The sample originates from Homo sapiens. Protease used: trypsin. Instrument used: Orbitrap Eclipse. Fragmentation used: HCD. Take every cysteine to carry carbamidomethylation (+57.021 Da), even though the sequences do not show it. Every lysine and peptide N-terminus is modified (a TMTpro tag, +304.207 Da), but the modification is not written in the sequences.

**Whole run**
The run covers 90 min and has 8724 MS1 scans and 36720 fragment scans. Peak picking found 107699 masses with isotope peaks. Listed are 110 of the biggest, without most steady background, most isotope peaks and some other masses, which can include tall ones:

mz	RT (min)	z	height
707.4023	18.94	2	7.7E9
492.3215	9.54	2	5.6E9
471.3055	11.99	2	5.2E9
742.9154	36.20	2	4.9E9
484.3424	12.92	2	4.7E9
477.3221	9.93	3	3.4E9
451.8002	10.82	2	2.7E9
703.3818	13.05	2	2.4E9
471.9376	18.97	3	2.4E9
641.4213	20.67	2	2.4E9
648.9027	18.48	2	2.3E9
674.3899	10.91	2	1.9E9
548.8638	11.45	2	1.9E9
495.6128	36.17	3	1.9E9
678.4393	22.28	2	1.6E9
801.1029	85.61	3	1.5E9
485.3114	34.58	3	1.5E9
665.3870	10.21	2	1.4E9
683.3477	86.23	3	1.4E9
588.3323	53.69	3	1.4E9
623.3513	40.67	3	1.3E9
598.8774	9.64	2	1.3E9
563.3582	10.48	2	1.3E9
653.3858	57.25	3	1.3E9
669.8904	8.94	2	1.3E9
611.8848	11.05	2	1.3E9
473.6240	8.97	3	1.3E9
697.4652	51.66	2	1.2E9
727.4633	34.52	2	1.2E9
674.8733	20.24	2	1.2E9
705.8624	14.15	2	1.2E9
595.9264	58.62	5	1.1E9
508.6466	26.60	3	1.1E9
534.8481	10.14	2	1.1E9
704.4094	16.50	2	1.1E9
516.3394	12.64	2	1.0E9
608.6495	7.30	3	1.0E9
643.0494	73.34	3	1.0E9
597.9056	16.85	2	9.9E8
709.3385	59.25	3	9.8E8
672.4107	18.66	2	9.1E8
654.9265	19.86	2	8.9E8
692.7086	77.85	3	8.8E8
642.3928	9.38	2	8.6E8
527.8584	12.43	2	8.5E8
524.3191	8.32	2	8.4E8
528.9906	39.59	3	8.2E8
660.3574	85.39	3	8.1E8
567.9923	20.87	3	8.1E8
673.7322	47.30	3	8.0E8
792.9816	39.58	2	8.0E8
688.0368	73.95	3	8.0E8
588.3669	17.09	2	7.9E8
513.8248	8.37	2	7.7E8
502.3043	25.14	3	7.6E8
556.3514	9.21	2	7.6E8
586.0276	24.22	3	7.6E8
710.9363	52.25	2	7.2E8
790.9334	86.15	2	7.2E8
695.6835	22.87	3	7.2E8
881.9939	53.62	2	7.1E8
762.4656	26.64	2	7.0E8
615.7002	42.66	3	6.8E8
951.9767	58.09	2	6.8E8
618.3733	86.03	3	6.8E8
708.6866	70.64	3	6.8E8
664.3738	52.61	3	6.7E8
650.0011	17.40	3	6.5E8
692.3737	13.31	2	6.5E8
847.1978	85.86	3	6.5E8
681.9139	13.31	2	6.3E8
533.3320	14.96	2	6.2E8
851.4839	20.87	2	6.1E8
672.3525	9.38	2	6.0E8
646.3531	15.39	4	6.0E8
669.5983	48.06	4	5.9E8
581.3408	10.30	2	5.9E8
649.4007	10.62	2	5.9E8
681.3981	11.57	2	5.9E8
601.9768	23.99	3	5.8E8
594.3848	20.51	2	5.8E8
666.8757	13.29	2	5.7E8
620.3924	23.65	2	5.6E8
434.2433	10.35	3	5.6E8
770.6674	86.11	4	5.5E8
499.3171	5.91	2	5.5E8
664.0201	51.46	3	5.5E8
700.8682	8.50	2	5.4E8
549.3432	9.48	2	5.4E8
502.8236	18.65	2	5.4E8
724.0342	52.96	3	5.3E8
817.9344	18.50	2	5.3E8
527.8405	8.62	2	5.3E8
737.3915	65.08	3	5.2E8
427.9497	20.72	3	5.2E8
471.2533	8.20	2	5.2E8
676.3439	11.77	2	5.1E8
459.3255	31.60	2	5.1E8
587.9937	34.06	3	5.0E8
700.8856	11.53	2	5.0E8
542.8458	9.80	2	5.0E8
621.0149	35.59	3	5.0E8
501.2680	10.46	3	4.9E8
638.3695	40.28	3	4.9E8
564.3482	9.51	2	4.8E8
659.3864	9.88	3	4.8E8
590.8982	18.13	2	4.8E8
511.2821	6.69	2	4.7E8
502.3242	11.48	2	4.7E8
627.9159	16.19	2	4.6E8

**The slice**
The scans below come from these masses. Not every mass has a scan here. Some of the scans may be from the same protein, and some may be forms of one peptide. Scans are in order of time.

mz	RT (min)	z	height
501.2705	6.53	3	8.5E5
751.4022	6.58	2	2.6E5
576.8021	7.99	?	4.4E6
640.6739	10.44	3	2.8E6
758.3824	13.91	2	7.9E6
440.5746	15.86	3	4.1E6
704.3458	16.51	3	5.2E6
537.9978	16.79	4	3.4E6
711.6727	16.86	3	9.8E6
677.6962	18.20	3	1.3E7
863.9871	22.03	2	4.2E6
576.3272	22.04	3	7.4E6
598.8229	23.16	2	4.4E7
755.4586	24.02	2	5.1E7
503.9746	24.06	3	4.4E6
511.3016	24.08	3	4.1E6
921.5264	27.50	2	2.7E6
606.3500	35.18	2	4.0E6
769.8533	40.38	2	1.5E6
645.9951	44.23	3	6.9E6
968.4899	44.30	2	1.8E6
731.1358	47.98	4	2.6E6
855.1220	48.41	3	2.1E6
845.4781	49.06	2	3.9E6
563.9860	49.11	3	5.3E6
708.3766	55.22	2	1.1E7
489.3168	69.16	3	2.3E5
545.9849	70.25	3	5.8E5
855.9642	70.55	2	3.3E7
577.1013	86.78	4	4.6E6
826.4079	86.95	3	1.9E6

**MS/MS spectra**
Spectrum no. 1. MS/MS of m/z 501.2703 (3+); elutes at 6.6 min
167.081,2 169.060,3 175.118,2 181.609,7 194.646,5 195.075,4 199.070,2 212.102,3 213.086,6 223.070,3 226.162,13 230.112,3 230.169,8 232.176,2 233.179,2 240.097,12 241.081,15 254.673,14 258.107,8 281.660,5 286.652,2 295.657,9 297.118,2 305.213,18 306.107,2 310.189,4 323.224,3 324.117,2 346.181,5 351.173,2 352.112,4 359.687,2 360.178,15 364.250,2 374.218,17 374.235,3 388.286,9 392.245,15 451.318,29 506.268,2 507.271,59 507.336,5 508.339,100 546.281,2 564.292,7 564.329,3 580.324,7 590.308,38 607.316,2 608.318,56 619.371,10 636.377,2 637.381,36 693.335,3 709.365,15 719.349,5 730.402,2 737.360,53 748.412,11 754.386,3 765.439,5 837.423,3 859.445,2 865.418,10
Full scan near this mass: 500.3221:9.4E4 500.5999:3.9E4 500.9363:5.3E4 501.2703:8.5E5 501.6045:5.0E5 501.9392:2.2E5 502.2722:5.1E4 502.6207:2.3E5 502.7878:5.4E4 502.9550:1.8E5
Peak assignments: 226.162: y1 2+, 230.112: EQ-CO internal, 240.097: EQ-H2O internal, 254.673: y2 2+, 258.107: EQ internal, 305.213: tag ion, 310.189: y3-H2O 2+, 364.250: a1, 374.218: y4-H2O 2+, 392.245: b1, 451.318: y1, 507.271: b2, 508.339: y2, 580.324: a3, 590.308: b3-H2O, 608.318: b3, 619.371: y3-H2O, 637.381: y3, 709.365: a4, 719.349: b4-H2O, 737.360: b4, 748.412: y4-NH3, 765.439: y4, 837.423: a5, 865.418: b5
Top hit: SDTEQEGK (99%)

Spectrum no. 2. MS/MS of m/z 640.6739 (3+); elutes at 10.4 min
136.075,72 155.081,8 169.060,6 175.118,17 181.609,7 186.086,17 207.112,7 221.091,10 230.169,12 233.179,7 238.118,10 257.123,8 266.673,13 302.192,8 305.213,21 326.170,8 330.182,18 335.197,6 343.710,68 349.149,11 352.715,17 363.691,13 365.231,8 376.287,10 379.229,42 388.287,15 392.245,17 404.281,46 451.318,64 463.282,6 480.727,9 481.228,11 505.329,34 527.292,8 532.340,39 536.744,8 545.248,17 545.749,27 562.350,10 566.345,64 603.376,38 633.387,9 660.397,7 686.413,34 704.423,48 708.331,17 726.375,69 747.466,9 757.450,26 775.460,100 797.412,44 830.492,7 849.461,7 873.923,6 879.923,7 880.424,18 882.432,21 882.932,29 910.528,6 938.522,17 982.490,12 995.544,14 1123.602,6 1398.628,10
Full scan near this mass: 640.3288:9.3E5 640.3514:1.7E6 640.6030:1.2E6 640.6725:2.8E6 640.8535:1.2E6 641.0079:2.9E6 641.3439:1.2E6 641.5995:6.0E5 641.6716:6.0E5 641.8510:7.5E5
Peak assignments: 136.075: immonium Y, 186.086: GQ internal, 221.091: YG internal, 257.123: GQA internal, 305.213: tag ion, 349.149: YGQ internal, 363.691: y3 2+, 376.287: a1, 404.281: b1, 451.318: y1, 532.340: b2, 566.345: y2, 603.376: b3, 686.413: b4-H2O, 704.423: b4, 726.375: y3, 747.466: a5, 757.450: b5-H2O, 775.460: b5, 797.412: y4, 910.528: a6, 938.522: b6, 982.490: y6, 995.544: b7, 1123.602: b8
Top hit: VQATAYGQACDK (99%)

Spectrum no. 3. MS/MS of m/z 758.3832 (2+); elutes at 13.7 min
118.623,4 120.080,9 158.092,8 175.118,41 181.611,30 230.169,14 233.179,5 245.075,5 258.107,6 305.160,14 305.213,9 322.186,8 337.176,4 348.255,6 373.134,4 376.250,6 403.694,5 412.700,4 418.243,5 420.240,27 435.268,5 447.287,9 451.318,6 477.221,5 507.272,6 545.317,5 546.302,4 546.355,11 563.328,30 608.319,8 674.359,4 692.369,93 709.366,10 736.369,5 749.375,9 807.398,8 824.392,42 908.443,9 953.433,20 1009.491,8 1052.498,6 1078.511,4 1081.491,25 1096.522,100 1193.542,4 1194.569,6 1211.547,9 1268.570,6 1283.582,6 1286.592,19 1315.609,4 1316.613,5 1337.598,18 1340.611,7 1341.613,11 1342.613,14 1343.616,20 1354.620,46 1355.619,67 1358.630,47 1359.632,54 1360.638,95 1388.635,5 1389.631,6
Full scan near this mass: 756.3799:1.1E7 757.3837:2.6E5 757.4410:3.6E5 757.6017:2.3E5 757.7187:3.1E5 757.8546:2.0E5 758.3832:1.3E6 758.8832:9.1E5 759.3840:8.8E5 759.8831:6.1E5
Peak assignments: 120.080: immonium F, 158.092: y1-NH3, 175.118: y1, 245.075: DE internal, 258.107: EQ internal, 305.160: y2-NH3, 305.213: tag ion, 322.186: y2, 373.134: DEQ internal, 418.243: y3-NH3, 420.240: b1, 435.268: y3, 507.272: b2, 545.317: y4-H2O, 546.302: y4-NH3, 563.328: y4, 608.319: b3, 674.359: y5-H2O, 692.369: y5, 709.366: b4, 749.375: p-H2O 2+, 807.398: y6, 824.392: b5, 908.443: y7, 953.433: b6, 1009.491: y8, 1078.511: y9-H2O, 1081.491: b7, 1096.522: y9, 1194.569: b8
Top hit: DSTTDEQLFR (99%)

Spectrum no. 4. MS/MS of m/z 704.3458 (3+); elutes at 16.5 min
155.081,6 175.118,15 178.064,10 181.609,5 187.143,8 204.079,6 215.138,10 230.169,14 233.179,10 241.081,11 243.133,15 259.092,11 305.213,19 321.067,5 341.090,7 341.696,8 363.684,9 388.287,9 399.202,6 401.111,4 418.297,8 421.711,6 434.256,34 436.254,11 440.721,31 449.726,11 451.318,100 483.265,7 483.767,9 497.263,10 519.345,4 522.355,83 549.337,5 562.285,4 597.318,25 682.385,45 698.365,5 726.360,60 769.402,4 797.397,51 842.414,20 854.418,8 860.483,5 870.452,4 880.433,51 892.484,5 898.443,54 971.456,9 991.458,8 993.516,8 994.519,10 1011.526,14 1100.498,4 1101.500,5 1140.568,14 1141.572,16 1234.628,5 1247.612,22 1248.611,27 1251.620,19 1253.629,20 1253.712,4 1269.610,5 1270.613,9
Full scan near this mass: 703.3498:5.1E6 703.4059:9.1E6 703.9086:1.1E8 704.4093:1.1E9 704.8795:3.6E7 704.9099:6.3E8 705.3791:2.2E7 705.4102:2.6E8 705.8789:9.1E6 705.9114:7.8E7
Peak assignments: 187.143: TL-CO internal, 215.138: TL internal, 241.081: EE-H2O internal, 243.133: LE internal, 259.092: EE internal, 305.213: tag ion, 321.067: CC internal, 341.696: y3 2+, 421.711: y4 2+, 434.256: b1, 451.318: y1, 522.355: y2, 597.318: b2, 682.385: y3, 698.365: a3, 726.360: b3, 769.402: a4, 797.397: b4, 842.414: y4, 870.452: a5, 880.433: b5-H2O, 898.443: b5, 971.456: y5, 993.516: b6-H2O, 994.519: b6-H2O isotope, 1011.526: b6, 1100.498: y6, 1101.500: y6 isotope, 1140.568: b7, 1141.572: b7 isotope, 1269.610: b8
Top hit: EYEATLEECCAK (99%)

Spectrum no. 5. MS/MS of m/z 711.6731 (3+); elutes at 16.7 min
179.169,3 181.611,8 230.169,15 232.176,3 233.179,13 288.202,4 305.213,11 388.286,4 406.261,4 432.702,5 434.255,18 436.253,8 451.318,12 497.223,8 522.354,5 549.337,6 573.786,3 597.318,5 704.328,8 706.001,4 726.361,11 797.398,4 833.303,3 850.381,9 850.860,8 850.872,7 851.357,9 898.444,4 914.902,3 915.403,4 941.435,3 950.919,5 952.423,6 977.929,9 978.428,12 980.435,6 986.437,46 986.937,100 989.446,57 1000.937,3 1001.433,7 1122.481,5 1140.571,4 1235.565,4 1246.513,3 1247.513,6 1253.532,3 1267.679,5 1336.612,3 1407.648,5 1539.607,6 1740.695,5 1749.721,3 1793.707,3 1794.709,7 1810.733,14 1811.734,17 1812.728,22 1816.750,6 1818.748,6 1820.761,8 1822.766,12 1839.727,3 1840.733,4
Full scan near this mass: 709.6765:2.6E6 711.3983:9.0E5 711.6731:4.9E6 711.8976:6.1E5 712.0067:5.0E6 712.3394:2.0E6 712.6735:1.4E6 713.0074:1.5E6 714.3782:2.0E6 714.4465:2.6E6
Relative to scan 4, the neutral mass is about 21.98 Da heavier. The peaks in common include that scan's b1, b2, b3, b4, b5, b7, y1 and y2. Shifted by that mass: scan 4's y6 to 1122.481.
Peak assignments: 305.213: tag ion, 406.261: a1, 434.255: b1, 451.318: y1, 497.223: y5 2+, 522.354: y2, 597.318: b2, 704.328: y9 2+, 706.001: p-NH3 3+, 726.361: b3, 797.398: b4, 850.381: y11 2+, 898.444: b5, 1122.481: y6, 1140.571: b7, 1235.565: y7, 1336.612: y8, 1407.648: y9
Top hit: EYEATLEECCAK + a sodium ion in place of a proton (+21.982 Da) (site open) (90%)

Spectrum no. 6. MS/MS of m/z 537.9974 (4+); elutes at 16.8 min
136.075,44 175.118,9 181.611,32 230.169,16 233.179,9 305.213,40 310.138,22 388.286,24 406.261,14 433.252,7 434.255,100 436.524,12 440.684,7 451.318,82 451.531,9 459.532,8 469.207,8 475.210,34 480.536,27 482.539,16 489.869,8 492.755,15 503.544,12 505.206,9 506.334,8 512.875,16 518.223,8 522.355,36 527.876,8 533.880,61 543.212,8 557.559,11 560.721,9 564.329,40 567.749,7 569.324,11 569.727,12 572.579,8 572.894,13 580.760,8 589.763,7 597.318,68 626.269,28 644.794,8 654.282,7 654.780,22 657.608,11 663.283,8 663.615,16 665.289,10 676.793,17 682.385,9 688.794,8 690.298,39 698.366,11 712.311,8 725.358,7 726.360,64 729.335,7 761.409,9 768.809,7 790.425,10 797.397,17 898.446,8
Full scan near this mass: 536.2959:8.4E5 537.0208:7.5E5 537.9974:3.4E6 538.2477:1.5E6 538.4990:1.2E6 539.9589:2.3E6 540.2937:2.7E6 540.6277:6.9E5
Relative to scan 4, the neutral mass is about 37.94 Da heavier. Recurring here: that scan's b1, b2, b3, b4, b5, y1, y2 and y3.
Peak assignments: 136.075: immonium Y, 305.213: tag ion, 406.261: a1, 434.255: b1, 451.318: y1, 505.206: y5 2+, 522.355: y2, 560.721: y6-H2O 2+, 569.324: a2, 569.727: y6 2+, 597.318: b2, 626.269: y7 2+, 676.793: y8 2+, 682.385: y3, 698.366: a3, 712.311: y9 2+, 726.360: b3, 797.397: b4, 898.446: b5
Top hit: EYEATLEECCAK with a calcium ion in place of two protons (+37.947 Da) (unlocalised) (90%)

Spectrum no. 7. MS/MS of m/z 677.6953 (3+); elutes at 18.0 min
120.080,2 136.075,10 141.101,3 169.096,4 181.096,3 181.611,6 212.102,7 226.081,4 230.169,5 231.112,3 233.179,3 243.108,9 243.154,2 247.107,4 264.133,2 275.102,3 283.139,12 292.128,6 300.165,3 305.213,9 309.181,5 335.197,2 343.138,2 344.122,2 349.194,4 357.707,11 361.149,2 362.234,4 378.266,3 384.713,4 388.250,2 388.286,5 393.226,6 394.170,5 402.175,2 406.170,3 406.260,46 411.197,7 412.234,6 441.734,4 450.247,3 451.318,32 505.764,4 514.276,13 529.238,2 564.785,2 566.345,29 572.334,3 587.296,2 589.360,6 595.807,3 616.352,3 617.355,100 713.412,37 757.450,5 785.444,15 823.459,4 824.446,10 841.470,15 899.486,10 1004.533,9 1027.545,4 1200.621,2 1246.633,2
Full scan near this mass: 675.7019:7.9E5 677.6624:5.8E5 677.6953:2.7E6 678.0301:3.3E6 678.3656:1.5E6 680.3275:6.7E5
Peak assignments: 120.080: immonium F, 136.075: immonium Y, 141.101: PA-CO internal, 169.096: PA internal, 212.102: PN internal, 243.108: NQ internal, 264.133: QY-CO internal, 283.139: NPA internal, 292.128: QY internal, 305.213: tag ion, 378.266: a1, 406.170: NQY internal, 406.260: b1, 411.197: PANQ internal, 412.234: y4-H2O 2+, 451.318: y1, 566.345: y2, 589.360: a3, 617.355: b3, 713.412: y3, 757.450: a5, 785.444: b5, 823.459: y4-H2O, 824.446: y4-NH3, 841.470: y4, 899.486: b6, 1004.533: y5, 1027.545: b7, 1246.633: y7
Top hit: TPNPANQYQFDK (99%)

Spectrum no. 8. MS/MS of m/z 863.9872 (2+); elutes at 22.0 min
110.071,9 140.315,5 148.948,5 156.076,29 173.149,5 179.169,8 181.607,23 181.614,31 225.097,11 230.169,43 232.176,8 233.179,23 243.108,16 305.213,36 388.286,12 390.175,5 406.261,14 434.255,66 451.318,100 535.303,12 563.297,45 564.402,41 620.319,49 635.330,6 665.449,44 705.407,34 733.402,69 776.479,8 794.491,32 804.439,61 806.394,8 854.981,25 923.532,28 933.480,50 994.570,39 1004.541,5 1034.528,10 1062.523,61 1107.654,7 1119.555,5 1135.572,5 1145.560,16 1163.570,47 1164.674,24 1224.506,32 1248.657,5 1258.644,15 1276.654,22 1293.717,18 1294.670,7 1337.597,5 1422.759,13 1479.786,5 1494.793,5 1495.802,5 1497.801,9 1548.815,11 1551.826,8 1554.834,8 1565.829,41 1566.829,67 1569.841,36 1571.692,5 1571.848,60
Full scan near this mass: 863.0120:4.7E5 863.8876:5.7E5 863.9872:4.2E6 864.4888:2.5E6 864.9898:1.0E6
Peak assignments: 305.213: tag ion, 406.261: a1, 434.255: b1, 451.318: y1, 535.303: a2, 563.297: b2, 564.402: y2, 620.319: b3, 665.449: y3, 705.407: a4, 733.402: b4, 776.479: y4-H2O, 794.491: y4, 804.439: b5, 854.981: p-H2O 2+, 923.532: y5, 933.480: b6, 994.570: y6, 1034.528: a7, 1062.523: b7, 1107.654: y7, 1135.572: a8, 1145.560: b8-H2O, 1163.570: b8, 1164.674: y8, 1248.657: a9, 1258.644: b9-H2O, 1276.654: b9, 1293.717: y9
Top hit: EEGLAEETLK (99%)

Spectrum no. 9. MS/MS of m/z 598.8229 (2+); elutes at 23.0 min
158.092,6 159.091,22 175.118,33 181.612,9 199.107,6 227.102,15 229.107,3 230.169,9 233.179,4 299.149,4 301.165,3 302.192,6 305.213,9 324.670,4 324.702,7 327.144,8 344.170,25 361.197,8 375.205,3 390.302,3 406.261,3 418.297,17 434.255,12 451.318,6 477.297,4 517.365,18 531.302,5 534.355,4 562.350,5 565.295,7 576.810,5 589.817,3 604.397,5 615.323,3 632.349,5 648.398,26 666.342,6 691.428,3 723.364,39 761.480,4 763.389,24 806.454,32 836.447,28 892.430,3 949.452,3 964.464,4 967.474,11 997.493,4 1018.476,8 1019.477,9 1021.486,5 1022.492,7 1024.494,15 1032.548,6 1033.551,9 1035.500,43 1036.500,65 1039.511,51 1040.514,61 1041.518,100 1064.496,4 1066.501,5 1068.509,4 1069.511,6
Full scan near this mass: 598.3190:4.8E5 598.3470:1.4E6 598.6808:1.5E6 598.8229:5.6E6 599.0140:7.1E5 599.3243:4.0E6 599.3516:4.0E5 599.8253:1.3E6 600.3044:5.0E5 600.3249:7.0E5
Peak assignments: 158.092: y1-NH3, 159.091: immonium W, 175.118: y1, 305.213: tag ion, 344.170: y2-NH3, 361.197: y2, 406.261: a1, 434.255: b1, 531.302: y4, 565.295: b2, 589.817: p-H2O 2+, 615.323: y5-NH3, 632.349: y5, 666.342: b3, 723.364: b4, 763.389: y6, 836.447: b5
Top hit: EMTGIWR (90%); alternatively EMTGLWR (10%)
I/L variants: identical fragment masses.

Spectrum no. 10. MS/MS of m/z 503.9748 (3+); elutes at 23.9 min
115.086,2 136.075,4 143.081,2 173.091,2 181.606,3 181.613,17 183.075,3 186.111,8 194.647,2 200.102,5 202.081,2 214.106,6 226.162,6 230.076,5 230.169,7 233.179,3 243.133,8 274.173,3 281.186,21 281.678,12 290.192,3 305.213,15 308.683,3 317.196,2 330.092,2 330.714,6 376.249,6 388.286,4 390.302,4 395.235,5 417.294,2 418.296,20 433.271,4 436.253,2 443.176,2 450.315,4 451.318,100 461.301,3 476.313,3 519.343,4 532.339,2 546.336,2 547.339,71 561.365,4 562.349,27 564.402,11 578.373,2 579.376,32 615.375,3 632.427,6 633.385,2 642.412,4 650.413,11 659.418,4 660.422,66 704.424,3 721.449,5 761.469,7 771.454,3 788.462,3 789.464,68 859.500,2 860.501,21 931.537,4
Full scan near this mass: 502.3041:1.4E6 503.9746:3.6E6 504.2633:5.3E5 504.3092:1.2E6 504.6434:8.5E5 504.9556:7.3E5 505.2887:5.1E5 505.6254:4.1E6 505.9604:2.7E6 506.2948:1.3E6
Peak assignments: 115.086: AA-CO internal, 143.081: AA internal, 200.102: AQ internal, 226.162: y1 2+, 243.133: EL internal, 281.678: y2-NH3 2+, 290.192: y2 2+, 305.213: tag ion, 317.196: y3-NH3 2+, 390.302: a1, 418.296: b1, 451.318: y1, 519.343: a2, 547.339: b2, 561.365: y2-H2O, 562.349: y2-NH3, 579.376: y2, 632.427: a3, 633.385: y3-NH3, 642.412: b3-H2O, 650.413: y3, 660.422: b3, 704.424: y4-NH3, 721.449: y4, 761.469: a4, 771.454: b4-H2O, 789.464: b4, 860.501: b5, 931.537: b6
Top hit: LELEAAQK (99%)

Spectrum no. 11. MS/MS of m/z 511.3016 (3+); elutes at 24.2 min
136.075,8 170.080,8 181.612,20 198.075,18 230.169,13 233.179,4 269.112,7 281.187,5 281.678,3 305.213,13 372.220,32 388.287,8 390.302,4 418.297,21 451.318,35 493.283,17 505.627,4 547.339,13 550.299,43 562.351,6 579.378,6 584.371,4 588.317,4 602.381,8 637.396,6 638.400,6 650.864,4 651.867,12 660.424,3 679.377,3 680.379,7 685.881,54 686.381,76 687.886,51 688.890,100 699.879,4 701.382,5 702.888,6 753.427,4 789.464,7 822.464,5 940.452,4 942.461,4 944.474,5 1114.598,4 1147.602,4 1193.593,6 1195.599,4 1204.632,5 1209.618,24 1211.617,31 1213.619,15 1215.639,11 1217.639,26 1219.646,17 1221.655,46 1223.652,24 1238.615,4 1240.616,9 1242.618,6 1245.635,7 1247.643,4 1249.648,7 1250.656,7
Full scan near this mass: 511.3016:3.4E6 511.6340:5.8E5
Peak assignments: no ion series assigned
Top hit: unassigned

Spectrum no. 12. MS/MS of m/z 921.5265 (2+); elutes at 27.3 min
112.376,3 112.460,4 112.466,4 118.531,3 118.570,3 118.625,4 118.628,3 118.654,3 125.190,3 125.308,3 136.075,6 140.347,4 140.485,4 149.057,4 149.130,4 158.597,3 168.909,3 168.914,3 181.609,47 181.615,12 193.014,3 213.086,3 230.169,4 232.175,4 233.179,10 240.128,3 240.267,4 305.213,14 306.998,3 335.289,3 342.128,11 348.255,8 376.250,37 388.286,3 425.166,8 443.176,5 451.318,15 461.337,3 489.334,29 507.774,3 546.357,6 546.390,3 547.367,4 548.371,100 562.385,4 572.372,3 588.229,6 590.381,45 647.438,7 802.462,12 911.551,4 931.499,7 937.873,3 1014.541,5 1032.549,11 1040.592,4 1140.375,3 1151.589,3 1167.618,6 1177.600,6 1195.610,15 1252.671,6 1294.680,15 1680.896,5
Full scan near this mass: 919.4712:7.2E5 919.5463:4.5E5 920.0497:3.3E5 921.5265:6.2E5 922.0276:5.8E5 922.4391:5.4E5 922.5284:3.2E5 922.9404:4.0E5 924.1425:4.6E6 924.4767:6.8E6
Peak assignments: 136.075: immonium Y, 213.086: PD internal, 305.213: tag ion, 342.128: PDE internal, 348.255: a1, 376.250: b1, 443.176: TPDE internal, 451.318: y1, 461.337: a2, 489.334: b2, 548.371: y2, 562.385: a3, 572.372: b3-H2O, 590.381: b3, 647.438: y3, 802.462: b5, 911.551: y5, 931.499: b6, 1014.541: b7-H2O, 1032.549: b7, 1040.592: y6, 1167.618: a8, 1177.600: b8-H2O, 1195.610: b8, 1252.671: y8, 1294.680: b9
Top hit: ALTPDETYVPK (99%)

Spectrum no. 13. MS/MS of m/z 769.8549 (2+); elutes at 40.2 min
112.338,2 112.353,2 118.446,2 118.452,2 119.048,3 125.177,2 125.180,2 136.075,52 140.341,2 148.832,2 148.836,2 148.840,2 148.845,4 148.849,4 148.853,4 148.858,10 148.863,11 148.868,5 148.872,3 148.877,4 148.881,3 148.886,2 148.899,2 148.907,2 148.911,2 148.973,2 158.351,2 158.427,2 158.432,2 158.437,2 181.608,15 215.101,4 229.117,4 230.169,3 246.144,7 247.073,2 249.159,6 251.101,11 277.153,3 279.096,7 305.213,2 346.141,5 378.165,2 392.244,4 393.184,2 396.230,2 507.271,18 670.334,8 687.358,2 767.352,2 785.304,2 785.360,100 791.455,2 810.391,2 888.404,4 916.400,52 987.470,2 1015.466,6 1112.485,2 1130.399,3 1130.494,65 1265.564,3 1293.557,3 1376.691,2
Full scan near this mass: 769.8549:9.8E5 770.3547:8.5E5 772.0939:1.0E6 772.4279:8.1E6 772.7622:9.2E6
Peak assignments: 136.075: immonium Y, 215.101: VD internal, 229.117: y2-NH3, 246.144: y2, 247.073: DM internal, 249.159: YL-CO internal, 251.101: DY-CO internal, 277.153: YL internal, 279.096: DY internal, 305.213: tag ion, 346.141: DMV internal, 378.165: VDY internal, 392.244: b1, 507.271: b2, 670.334: b3, 767.352: b4-H2O, 785.360: b4, 888.404: a5, 916.400: b5, 987.470: a6, 1015.466: b6, 1112.485: b7-H2O, 1130.494: b7, 1265.564: a8, 1293.557: b8
Top hit: SDYDMVDYLN (99%)

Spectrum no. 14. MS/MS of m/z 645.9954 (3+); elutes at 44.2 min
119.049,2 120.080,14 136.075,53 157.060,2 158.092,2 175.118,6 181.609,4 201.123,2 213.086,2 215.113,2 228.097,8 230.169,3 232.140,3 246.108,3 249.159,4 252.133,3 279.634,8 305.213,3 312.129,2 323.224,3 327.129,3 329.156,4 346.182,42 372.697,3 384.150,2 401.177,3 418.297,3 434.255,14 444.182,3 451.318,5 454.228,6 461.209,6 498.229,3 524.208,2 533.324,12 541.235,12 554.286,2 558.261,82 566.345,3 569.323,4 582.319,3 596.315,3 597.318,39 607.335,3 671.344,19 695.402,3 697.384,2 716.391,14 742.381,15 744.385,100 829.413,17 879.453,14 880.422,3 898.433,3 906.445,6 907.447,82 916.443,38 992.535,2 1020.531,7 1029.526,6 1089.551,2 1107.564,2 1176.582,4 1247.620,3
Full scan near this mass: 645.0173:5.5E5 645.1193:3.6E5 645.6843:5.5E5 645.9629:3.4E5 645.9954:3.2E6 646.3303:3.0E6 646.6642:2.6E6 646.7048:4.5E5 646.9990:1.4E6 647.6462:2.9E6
Peak assignments: 120.080: immonium F, 136.075: immonium Y, 158.092: y1-NH3, 175.118: y1, 201.123: IS internal, 213.086: PD internal, 215.113: y2-NH3, 228.097: SSA-H2O internal, 232.140: y2, 246.108: SSA internal, 279.634: y5 2+, 305.213: tag ion, 327.129: PDN internal, 329.156: y3-NH3, 346.182: y3, 384.150: PDNG internal, 434.255: b1, 444.182: y4-NH3, 461.209: y4, 541.235: y5-NH3, 558.261: y5, 569.323: a2, 597.318: b2, 671.344: y6, 716.391: a3, 742.381: y7, 744.385: b3, 829.413: y8, 879.453: a4, 898.433: y9-H2O, 907.447: b4, 916.443: y9, 992.535: a5, 1020.531: b5, 1029.526: y10, 1089.551: b6-H2O, 1107.564: b6, 1176.582: b7-H2O, 1247.620: b8-H2O
Top hit: EYFYISSAIPDNGR (99%)

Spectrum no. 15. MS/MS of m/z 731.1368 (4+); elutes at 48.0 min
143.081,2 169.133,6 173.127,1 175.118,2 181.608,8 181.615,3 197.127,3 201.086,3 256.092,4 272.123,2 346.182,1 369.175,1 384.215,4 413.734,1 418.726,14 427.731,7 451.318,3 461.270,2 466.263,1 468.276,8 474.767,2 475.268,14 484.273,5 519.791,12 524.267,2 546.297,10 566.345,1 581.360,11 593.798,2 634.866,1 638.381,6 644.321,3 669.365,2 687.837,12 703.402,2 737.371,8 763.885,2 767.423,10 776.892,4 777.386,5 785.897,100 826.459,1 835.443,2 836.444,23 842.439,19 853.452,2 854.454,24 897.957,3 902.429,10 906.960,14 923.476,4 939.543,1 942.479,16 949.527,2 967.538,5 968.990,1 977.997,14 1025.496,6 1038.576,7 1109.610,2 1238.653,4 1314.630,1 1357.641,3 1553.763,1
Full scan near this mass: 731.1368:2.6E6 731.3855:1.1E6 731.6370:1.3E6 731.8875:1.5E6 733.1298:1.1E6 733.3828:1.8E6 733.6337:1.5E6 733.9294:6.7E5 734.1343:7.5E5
Peak assignments: 143.081: AA internal, 169.133: PV-CO internal, 175.118: y1, 197.127: PV internal, 201.086: AE internal, 272.123: AAE internal, 346.182: y4, 468.276: b1, 524.267: y16 3+, 546.297: y6, 581.360: b2, 593.798: y12 2+, 638.381: b3, 644.321: y13 2+, 669.365: PVSTQR internal, 687.837: y14 2+, 737.371: y15 2+, 767.423: b4, 776.892: y16-H2O 2+, 777.386: y16-NH3 2+, 785.897: y16 2+, 826.459: a5, 836.444: b5-H2O, 842.439: y17 2+, 854.454: b5, 897.957: y18-H2O 2+, 902.429: y10, 906.960: y18 2+, 939.543: a6, 942.479: y19 2+, 949.527: b6-H2O, 967.538: b6, 968.990: y20-H2O 2+, 977.997: y20 2+, 1038.576: b7, 1109.610: b8, 1238.653: b9, 1357.641: y14-NH3, 1553.763: y16-NH3
Top hit: YIGESLAAELPVSTQRPGSDTVGGGR (99%)

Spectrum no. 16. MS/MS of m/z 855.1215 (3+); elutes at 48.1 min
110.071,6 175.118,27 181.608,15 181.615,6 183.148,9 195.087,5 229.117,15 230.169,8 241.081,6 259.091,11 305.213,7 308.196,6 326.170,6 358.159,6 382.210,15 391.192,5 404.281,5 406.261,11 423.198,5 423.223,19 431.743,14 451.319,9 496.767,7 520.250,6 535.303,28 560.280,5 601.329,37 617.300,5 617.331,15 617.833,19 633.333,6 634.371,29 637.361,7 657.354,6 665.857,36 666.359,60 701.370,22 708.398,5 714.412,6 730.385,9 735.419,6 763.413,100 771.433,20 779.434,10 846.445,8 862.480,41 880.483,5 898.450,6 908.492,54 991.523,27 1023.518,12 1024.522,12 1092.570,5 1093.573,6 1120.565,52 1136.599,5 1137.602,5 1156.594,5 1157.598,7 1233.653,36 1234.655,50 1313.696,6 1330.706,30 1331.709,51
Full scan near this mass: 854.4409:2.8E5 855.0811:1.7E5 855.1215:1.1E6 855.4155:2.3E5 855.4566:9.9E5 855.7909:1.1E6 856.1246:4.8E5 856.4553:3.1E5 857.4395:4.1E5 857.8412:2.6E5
Peak assignments: 110.071: immonium H, 175.118: y1, 195.087: HG internal, 229.117: EV internal, 241.081: EE-H2O internal, 259.091: EE internal, 305.213: tag ion, 308.196: LPP internal, 326.170: PID internal, 358.159: EVE internal, 391.192: y3, 406.261: b1, 423.198: IDHG internal, 423.223: PPID internal, 520.250: PIDHG internal, 535.303: b2, 560.280: PPIDH internal, 601.329: y5, 617.300: PPIDHG internal, 617.331: y11 2+, 617.833: y11 2+ isotope, 633.333: PIDHGI internal, 634.371: b3, 665.857: y12 2+, 714.412: y6, 735.419: a4, 763.413: b4, 771.433: y7, 862.480: b5, 908.492: y8, 991.523: b6, 1023.518: y9, 1024.522: y9 isotope, 1092.570: a7, 1093.573: a7 isotope, 1120.565: b7, 1136.599: y10, 1137.602: b18 2+, 1233.653: b8, 1234.655: b8 isotope, 1330.706: b9
Top hit: TEVEVEELPPIDHGIPITDR (99%)

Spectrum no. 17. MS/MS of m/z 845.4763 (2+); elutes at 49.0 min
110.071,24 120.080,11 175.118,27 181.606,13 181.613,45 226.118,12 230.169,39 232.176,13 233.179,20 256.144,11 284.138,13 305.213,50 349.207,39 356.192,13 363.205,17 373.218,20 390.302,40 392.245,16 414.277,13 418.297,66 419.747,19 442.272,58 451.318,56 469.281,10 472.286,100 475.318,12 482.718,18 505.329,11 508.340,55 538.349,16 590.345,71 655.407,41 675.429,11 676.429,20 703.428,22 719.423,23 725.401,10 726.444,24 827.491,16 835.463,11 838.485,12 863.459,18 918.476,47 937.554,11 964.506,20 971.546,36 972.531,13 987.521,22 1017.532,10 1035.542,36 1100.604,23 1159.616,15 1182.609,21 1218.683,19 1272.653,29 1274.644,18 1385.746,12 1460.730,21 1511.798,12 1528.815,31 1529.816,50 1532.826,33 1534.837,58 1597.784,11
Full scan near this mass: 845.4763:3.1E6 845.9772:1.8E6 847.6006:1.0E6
Peak assignments: 120.080: immonium F, 305.213: tag ion, 390.302: a1, 418.297: b1, 451.318: y1, 475.318: b2, 508.340: y2, 590.345: b3, 655.407: y3, 675.429: a4, 703.428: b4, 726.444: y4, 827.491: y5, 835.463: a5, 863.459: b5, 964.506: b6, 987.521: y6, 1017.532: b7-H2O, 1035.542: b7, 1100.604: y7, 1182.609: b8, 1272.653: y9
Top hit: IGDLCTAFGK (99%)

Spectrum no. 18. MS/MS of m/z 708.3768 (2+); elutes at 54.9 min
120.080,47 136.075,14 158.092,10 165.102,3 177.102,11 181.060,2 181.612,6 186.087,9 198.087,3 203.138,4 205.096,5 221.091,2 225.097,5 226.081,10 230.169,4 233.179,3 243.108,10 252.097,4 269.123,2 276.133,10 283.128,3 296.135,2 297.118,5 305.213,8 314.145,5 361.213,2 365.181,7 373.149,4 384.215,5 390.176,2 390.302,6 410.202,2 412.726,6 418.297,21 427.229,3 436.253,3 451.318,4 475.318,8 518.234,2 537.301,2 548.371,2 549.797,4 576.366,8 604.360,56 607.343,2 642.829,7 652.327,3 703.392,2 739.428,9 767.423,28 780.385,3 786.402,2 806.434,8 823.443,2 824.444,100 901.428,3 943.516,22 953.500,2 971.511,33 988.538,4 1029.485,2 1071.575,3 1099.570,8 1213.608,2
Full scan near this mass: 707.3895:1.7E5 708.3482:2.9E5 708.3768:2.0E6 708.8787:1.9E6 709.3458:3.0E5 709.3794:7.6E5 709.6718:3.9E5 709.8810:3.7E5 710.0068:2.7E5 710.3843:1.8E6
Peak assignments: 120.080: immonium F, 136.075: immonium Y, 158.092: NA-CO internal, 177.102: GF-CO internal, 186.087: NA internal, 203.138: y2, 205.096: GF internal, 221.091: YG internal, 243.108: QN internal, 276.133: FQ internal, 305.213: tag ion, 314.145: QNA internal, 390.176: FQN internal, 390.302: a1, 418.297: b1, 427.229: y4-H2O, 475.318: b2, 576.366: a3, 604.360: b3, 739.428: a4, 767.423: b4, 806.434: b5-H2O, 824.444: b5, 943.516: a6, 953.500: b6-H2O, 971.511: b6, 1071.575: a7, 1099.570: b7, 1213.608: b8
Top hit: LGEYGFQNAL (99%)

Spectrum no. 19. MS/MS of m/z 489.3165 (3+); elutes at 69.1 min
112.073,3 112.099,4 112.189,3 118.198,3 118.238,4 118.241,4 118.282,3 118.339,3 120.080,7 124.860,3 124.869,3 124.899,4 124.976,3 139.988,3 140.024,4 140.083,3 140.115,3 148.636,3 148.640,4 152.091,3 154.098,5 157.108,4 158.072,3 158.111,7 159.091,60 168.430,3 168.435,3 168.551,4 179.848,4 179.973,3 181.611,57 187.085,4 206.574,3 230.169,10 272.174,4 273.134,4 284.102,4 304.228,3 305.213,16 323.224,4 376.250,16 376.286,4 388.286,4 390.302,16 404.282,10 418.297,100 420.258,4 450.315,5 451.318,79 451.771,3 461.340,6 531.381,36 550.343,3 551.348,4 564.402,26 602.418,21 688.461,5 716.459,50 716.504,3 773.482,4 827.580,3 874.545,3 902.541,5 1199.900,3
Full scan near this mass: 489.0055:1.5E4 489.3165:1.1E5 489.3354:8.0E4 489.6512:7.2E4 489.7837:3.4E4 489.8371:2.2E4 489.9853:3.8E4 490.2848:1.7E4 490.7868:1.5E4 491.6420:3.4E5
Peak assignments: 159.091: immonium W, 305.213: tag ion, 390.302: a1, 418.297: b1, 451.318: y1, 531.381: b2, 564.402: y2, 602.418: b3, 688.461: a4, 716.459: b4, 874.545: a5, 902.541: b5
Top hit: ILANWLK (98%)

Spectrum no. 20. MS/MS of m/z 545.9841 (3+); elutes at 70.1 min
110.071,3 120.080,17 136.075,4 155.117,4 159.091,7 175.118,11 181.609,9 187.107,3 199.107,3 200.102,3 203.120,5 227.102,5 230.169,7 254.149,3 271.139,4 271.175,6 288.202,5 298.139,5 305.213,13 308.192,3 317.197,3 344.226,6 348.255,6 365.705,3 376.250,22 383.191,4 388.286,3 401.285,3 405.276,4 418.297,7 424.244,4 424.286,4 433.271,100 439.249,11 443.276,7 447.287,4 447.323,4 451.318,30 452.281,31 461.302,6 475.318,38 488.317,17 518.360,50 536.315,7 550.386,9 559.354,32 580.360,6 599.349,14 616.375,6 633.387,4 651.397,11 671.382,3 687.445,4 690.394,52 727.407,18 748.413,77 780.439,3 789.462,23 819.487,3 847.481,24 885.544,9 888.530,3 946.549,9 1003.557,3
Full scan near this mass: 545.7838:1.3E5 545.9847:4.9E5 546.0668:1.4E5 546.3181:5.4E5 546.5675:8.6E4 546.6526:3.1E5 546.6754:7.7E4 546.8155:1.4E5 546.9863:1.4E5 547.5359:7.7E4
Peak assignments: 175.118: y1, 271.175: y2-NH3, 288.202: y2, 305.213: tag ion, 401.285: y3, 405.276: a1, 433.271: b1, 488.317: y4, 518.360: a2, 559.354: y5, 633.387: b3, 690.394: y6, 748.413: b4, 789.462: y7, 819.487: a5, 847.481: b5, 888.530: y8, 946.549: b6, 1003.557: y9
Top hit: QISDVVMASLLR (99%)

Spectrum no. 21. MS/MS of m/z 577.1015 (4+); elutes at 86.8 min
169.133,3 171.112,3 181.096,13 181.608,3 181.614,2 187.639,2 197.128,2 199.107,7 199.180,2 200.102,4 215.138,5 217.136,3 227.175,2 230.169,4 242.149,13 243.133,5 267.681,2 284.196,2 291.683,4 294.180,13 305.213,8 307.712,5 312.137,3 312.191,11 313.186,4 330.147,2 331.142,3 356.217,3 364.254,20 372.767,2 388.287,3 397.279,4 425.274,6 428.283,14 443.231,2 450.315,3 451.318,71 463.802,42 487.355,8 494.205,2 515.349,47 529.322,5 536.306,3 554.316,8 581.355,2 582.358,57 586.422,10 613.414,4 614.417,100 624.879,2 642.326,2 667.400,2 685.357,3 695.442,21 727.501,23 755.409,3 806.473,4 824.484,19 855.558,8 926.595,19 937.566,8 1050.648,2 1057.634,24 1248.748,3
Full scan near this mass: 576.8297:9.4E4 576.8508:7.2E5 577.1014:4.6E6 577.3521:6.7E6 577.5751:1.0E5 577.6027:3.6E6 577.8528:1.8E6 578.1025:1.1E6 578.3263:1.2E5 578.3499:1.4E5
Peak assignments: 171.112: PT-CO internal, 181.096: PT-H2O internal, 197.128: TL-H2O internal, 199.107: PT internal, 199.180: LI-CO internal, 200.102: QA internal, 215.138: TL internal, 227.175: LI internal, 242.149: IQ internal, 243.133: IE internal, 291.683: y2 2+, 294.180: PTL-H2O internal, 305.213: tag ion, 312.137: MPT-H2O internal, 312.191: PTL internal, 313.186: IQA internal, 330.147: MPT internal, 331.142: QAM internal, 356.217: LIE internal, 425.274: PTLI internal, 443.231: MPTL internal, 451.318: y1, 487.355: a2, 515.349: b2, 554.316: PTLIE internal, 582.358: y2, 586.422: a3, 614.417: b3, 624.879: y8 2+, 667.400: PTLIEL internal, 695.442: y3, 727.501: b4, 806.473: y4-H2O, 824.484: y4, 855.558: b5, 926.595: b6, 937.566: y5, 1050.648: y6, 1057.634: b7, 1248.748: y8
Top hit: PLVIQAMPTLIELMK (99%)

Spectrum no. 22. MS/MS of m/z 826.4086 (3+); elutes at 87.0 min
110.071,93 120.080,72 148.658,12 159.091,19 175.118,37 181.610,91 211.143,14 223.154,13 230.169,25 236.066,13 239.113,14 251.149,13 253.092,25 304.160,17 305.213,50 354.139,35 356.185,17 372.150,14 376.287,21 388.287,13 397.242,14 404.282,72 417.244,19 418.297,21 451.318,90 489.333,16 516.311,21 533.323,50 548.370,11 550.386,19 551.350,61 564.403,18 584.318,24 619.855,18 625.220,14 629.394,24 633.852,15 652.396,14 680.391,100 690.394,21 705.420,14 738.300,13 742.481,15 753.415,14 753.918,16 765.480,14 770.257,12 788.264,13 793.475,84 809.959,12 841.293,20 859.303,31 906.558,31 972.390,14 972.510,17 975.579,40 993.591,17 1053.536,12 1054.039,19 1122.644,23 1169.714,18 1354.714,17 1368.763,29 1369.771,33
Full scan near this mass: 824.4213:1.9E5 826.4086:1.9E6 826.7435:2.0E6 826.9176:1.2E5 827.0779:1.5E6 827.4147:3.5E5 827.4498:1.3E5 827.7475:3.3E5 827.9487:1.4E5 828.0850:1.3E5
Peak assignments: 110.071: immonium H, 120.080: immonium F, 223.154: HI-CO internal, 239.113: HT internal, 251.149: HI internal, 253.092: DH internal, 305.213: tag ion, 354.139: y3-H2O, 372.150: y3, 376.287: a1, 404.282: b1, 533.323: b2, 652.396: a3, 680.391: b3, 753.415: b10 2+, 753.918: b10 2+ isotope, 765.480: a4, 770.257: y7-H2O, 788.264: y7, 793.475: b4, 809.959: b11 2+, 841.293: y8-H2O, 859.303: y8, 906.558: b5, 972.390: y9, 975.579: b6-H2O, 993.591: b6, 1053.536: b16 2+, 1054.039: b16 2+ isotope, 1122.644: b7-H2O, 1368.763: b9, 1369.771: b9 isotope
Top hit: VEFILSFIDHIAGDEDHTD (99%)

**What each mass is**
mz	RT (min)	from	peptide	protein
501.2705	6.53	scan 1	SDTEQEGK	THOC5
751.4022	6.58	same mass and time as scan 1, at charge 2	SDTEQEGK	THOC5
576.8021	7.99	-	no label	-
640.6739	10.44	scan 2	VQATAYGQACDK	THOC5
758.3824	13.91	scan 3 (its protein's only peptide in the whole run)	DSTTDEQLFR	RABGGTA (rests on one peptide)
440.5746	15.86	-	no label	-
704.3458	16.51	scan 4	EYEATLEECCAK	ALB of Bos taurus, a contaminant
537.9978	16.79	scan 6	EYEATLEECCAK with a calcium ion in place of two protons (+37.947 Da) (unlocalised)	ALB of Bos taurus, a contaminant
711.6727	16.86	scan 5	EYEATLEECCAK and a sodium ion in place of a proton (+21.982 Da), position not fixed by the fragments	ALB of Bos taurus, a contaminant
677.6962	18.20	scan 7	TPNPANQYQFDK	THOC5
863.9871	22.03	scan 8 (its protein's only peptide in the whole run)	EEGLAEETLK	WASHC4 (rests on one peptide)
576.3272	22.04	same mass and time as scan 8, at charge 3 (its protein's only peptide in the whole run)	EEGLAEETLK	WASHC4 (rests on one peptide)
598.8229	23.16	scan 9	EMTGIWR	CLIC4 (or a close relative)
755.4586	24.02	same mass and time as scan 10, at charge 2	LELEAAQK	KPNB1
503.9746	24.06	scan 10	LELEAAQK	KPNB1
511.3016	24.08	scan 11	no label	-
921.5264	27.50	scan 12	ALTPDETYVPK	ALB of Bos taurus, a contaminant
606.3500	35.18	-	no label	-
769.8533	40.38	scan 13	SDYDMVDYLN	KPNB1
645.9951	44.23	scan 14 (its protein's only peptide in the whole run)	EYFYISSAIPDNGR	EFNA5 (rests on one peptide)
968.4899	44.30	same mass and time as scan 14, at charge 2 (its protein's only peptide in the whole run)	EYFYISSAIPDNGR	EFNA5 (rests on one peptide)
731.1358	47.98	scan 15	YIGESLAAELPVSTQRPGSDTVGGGR	MCM3AP
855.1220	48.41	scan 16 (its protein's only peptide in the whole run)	TEVEVEELPPIDHGIPITDR	IMPACT (rests on one peptide)
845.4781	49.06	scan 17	IGDLCTAFGK	KPNB1
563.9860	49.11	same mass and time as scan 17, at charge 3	IGDLCTAFGK	KPNB1
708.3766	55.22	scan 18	LGEYGFQNAL	ALB of Bos taurus, a contaminant
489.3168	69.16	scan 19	ILANWLK	MCM3AP
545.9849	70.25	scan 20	QISDVVMASLLR	KPNB1
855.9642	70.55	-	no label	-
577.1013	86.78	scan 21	PLVIQAMPTLIELMK	KPNB1
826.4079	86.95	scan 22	VEFILSFIDHIAGDEDHTD	KPNB1

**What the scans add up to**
- Scans 1, 2 and 7: 3 peptides of THO complex subunit 5 (THOC5, Q13769). These scans cover residues 28-35, 273-284 and 413-424 of its 683 residues.
- Scans 4, 5, 6, 12 and 18: 3 peptides of Albumin (ALB, P02769, Bos taurus), a common contaminant. These scans cover residues 375-386, 421-430 and 513-523 of its 607 residues.
- Scans 10, 13, 17, 20, 21 and 22: 6 peptides of Importin subunit beta-1 (KPNB1, Q14974). These scans cover residues 16-23, 404-418, 602-613, 750-759, 794-812 and 822-831 of its 876 residues.
- Scans 15 and 19: 2 peptides of Germinal-center associated nuclear protein (MCM3AP, O60318). These scans cover residues 989-1014 and 1380-1386 of its 1980 residues.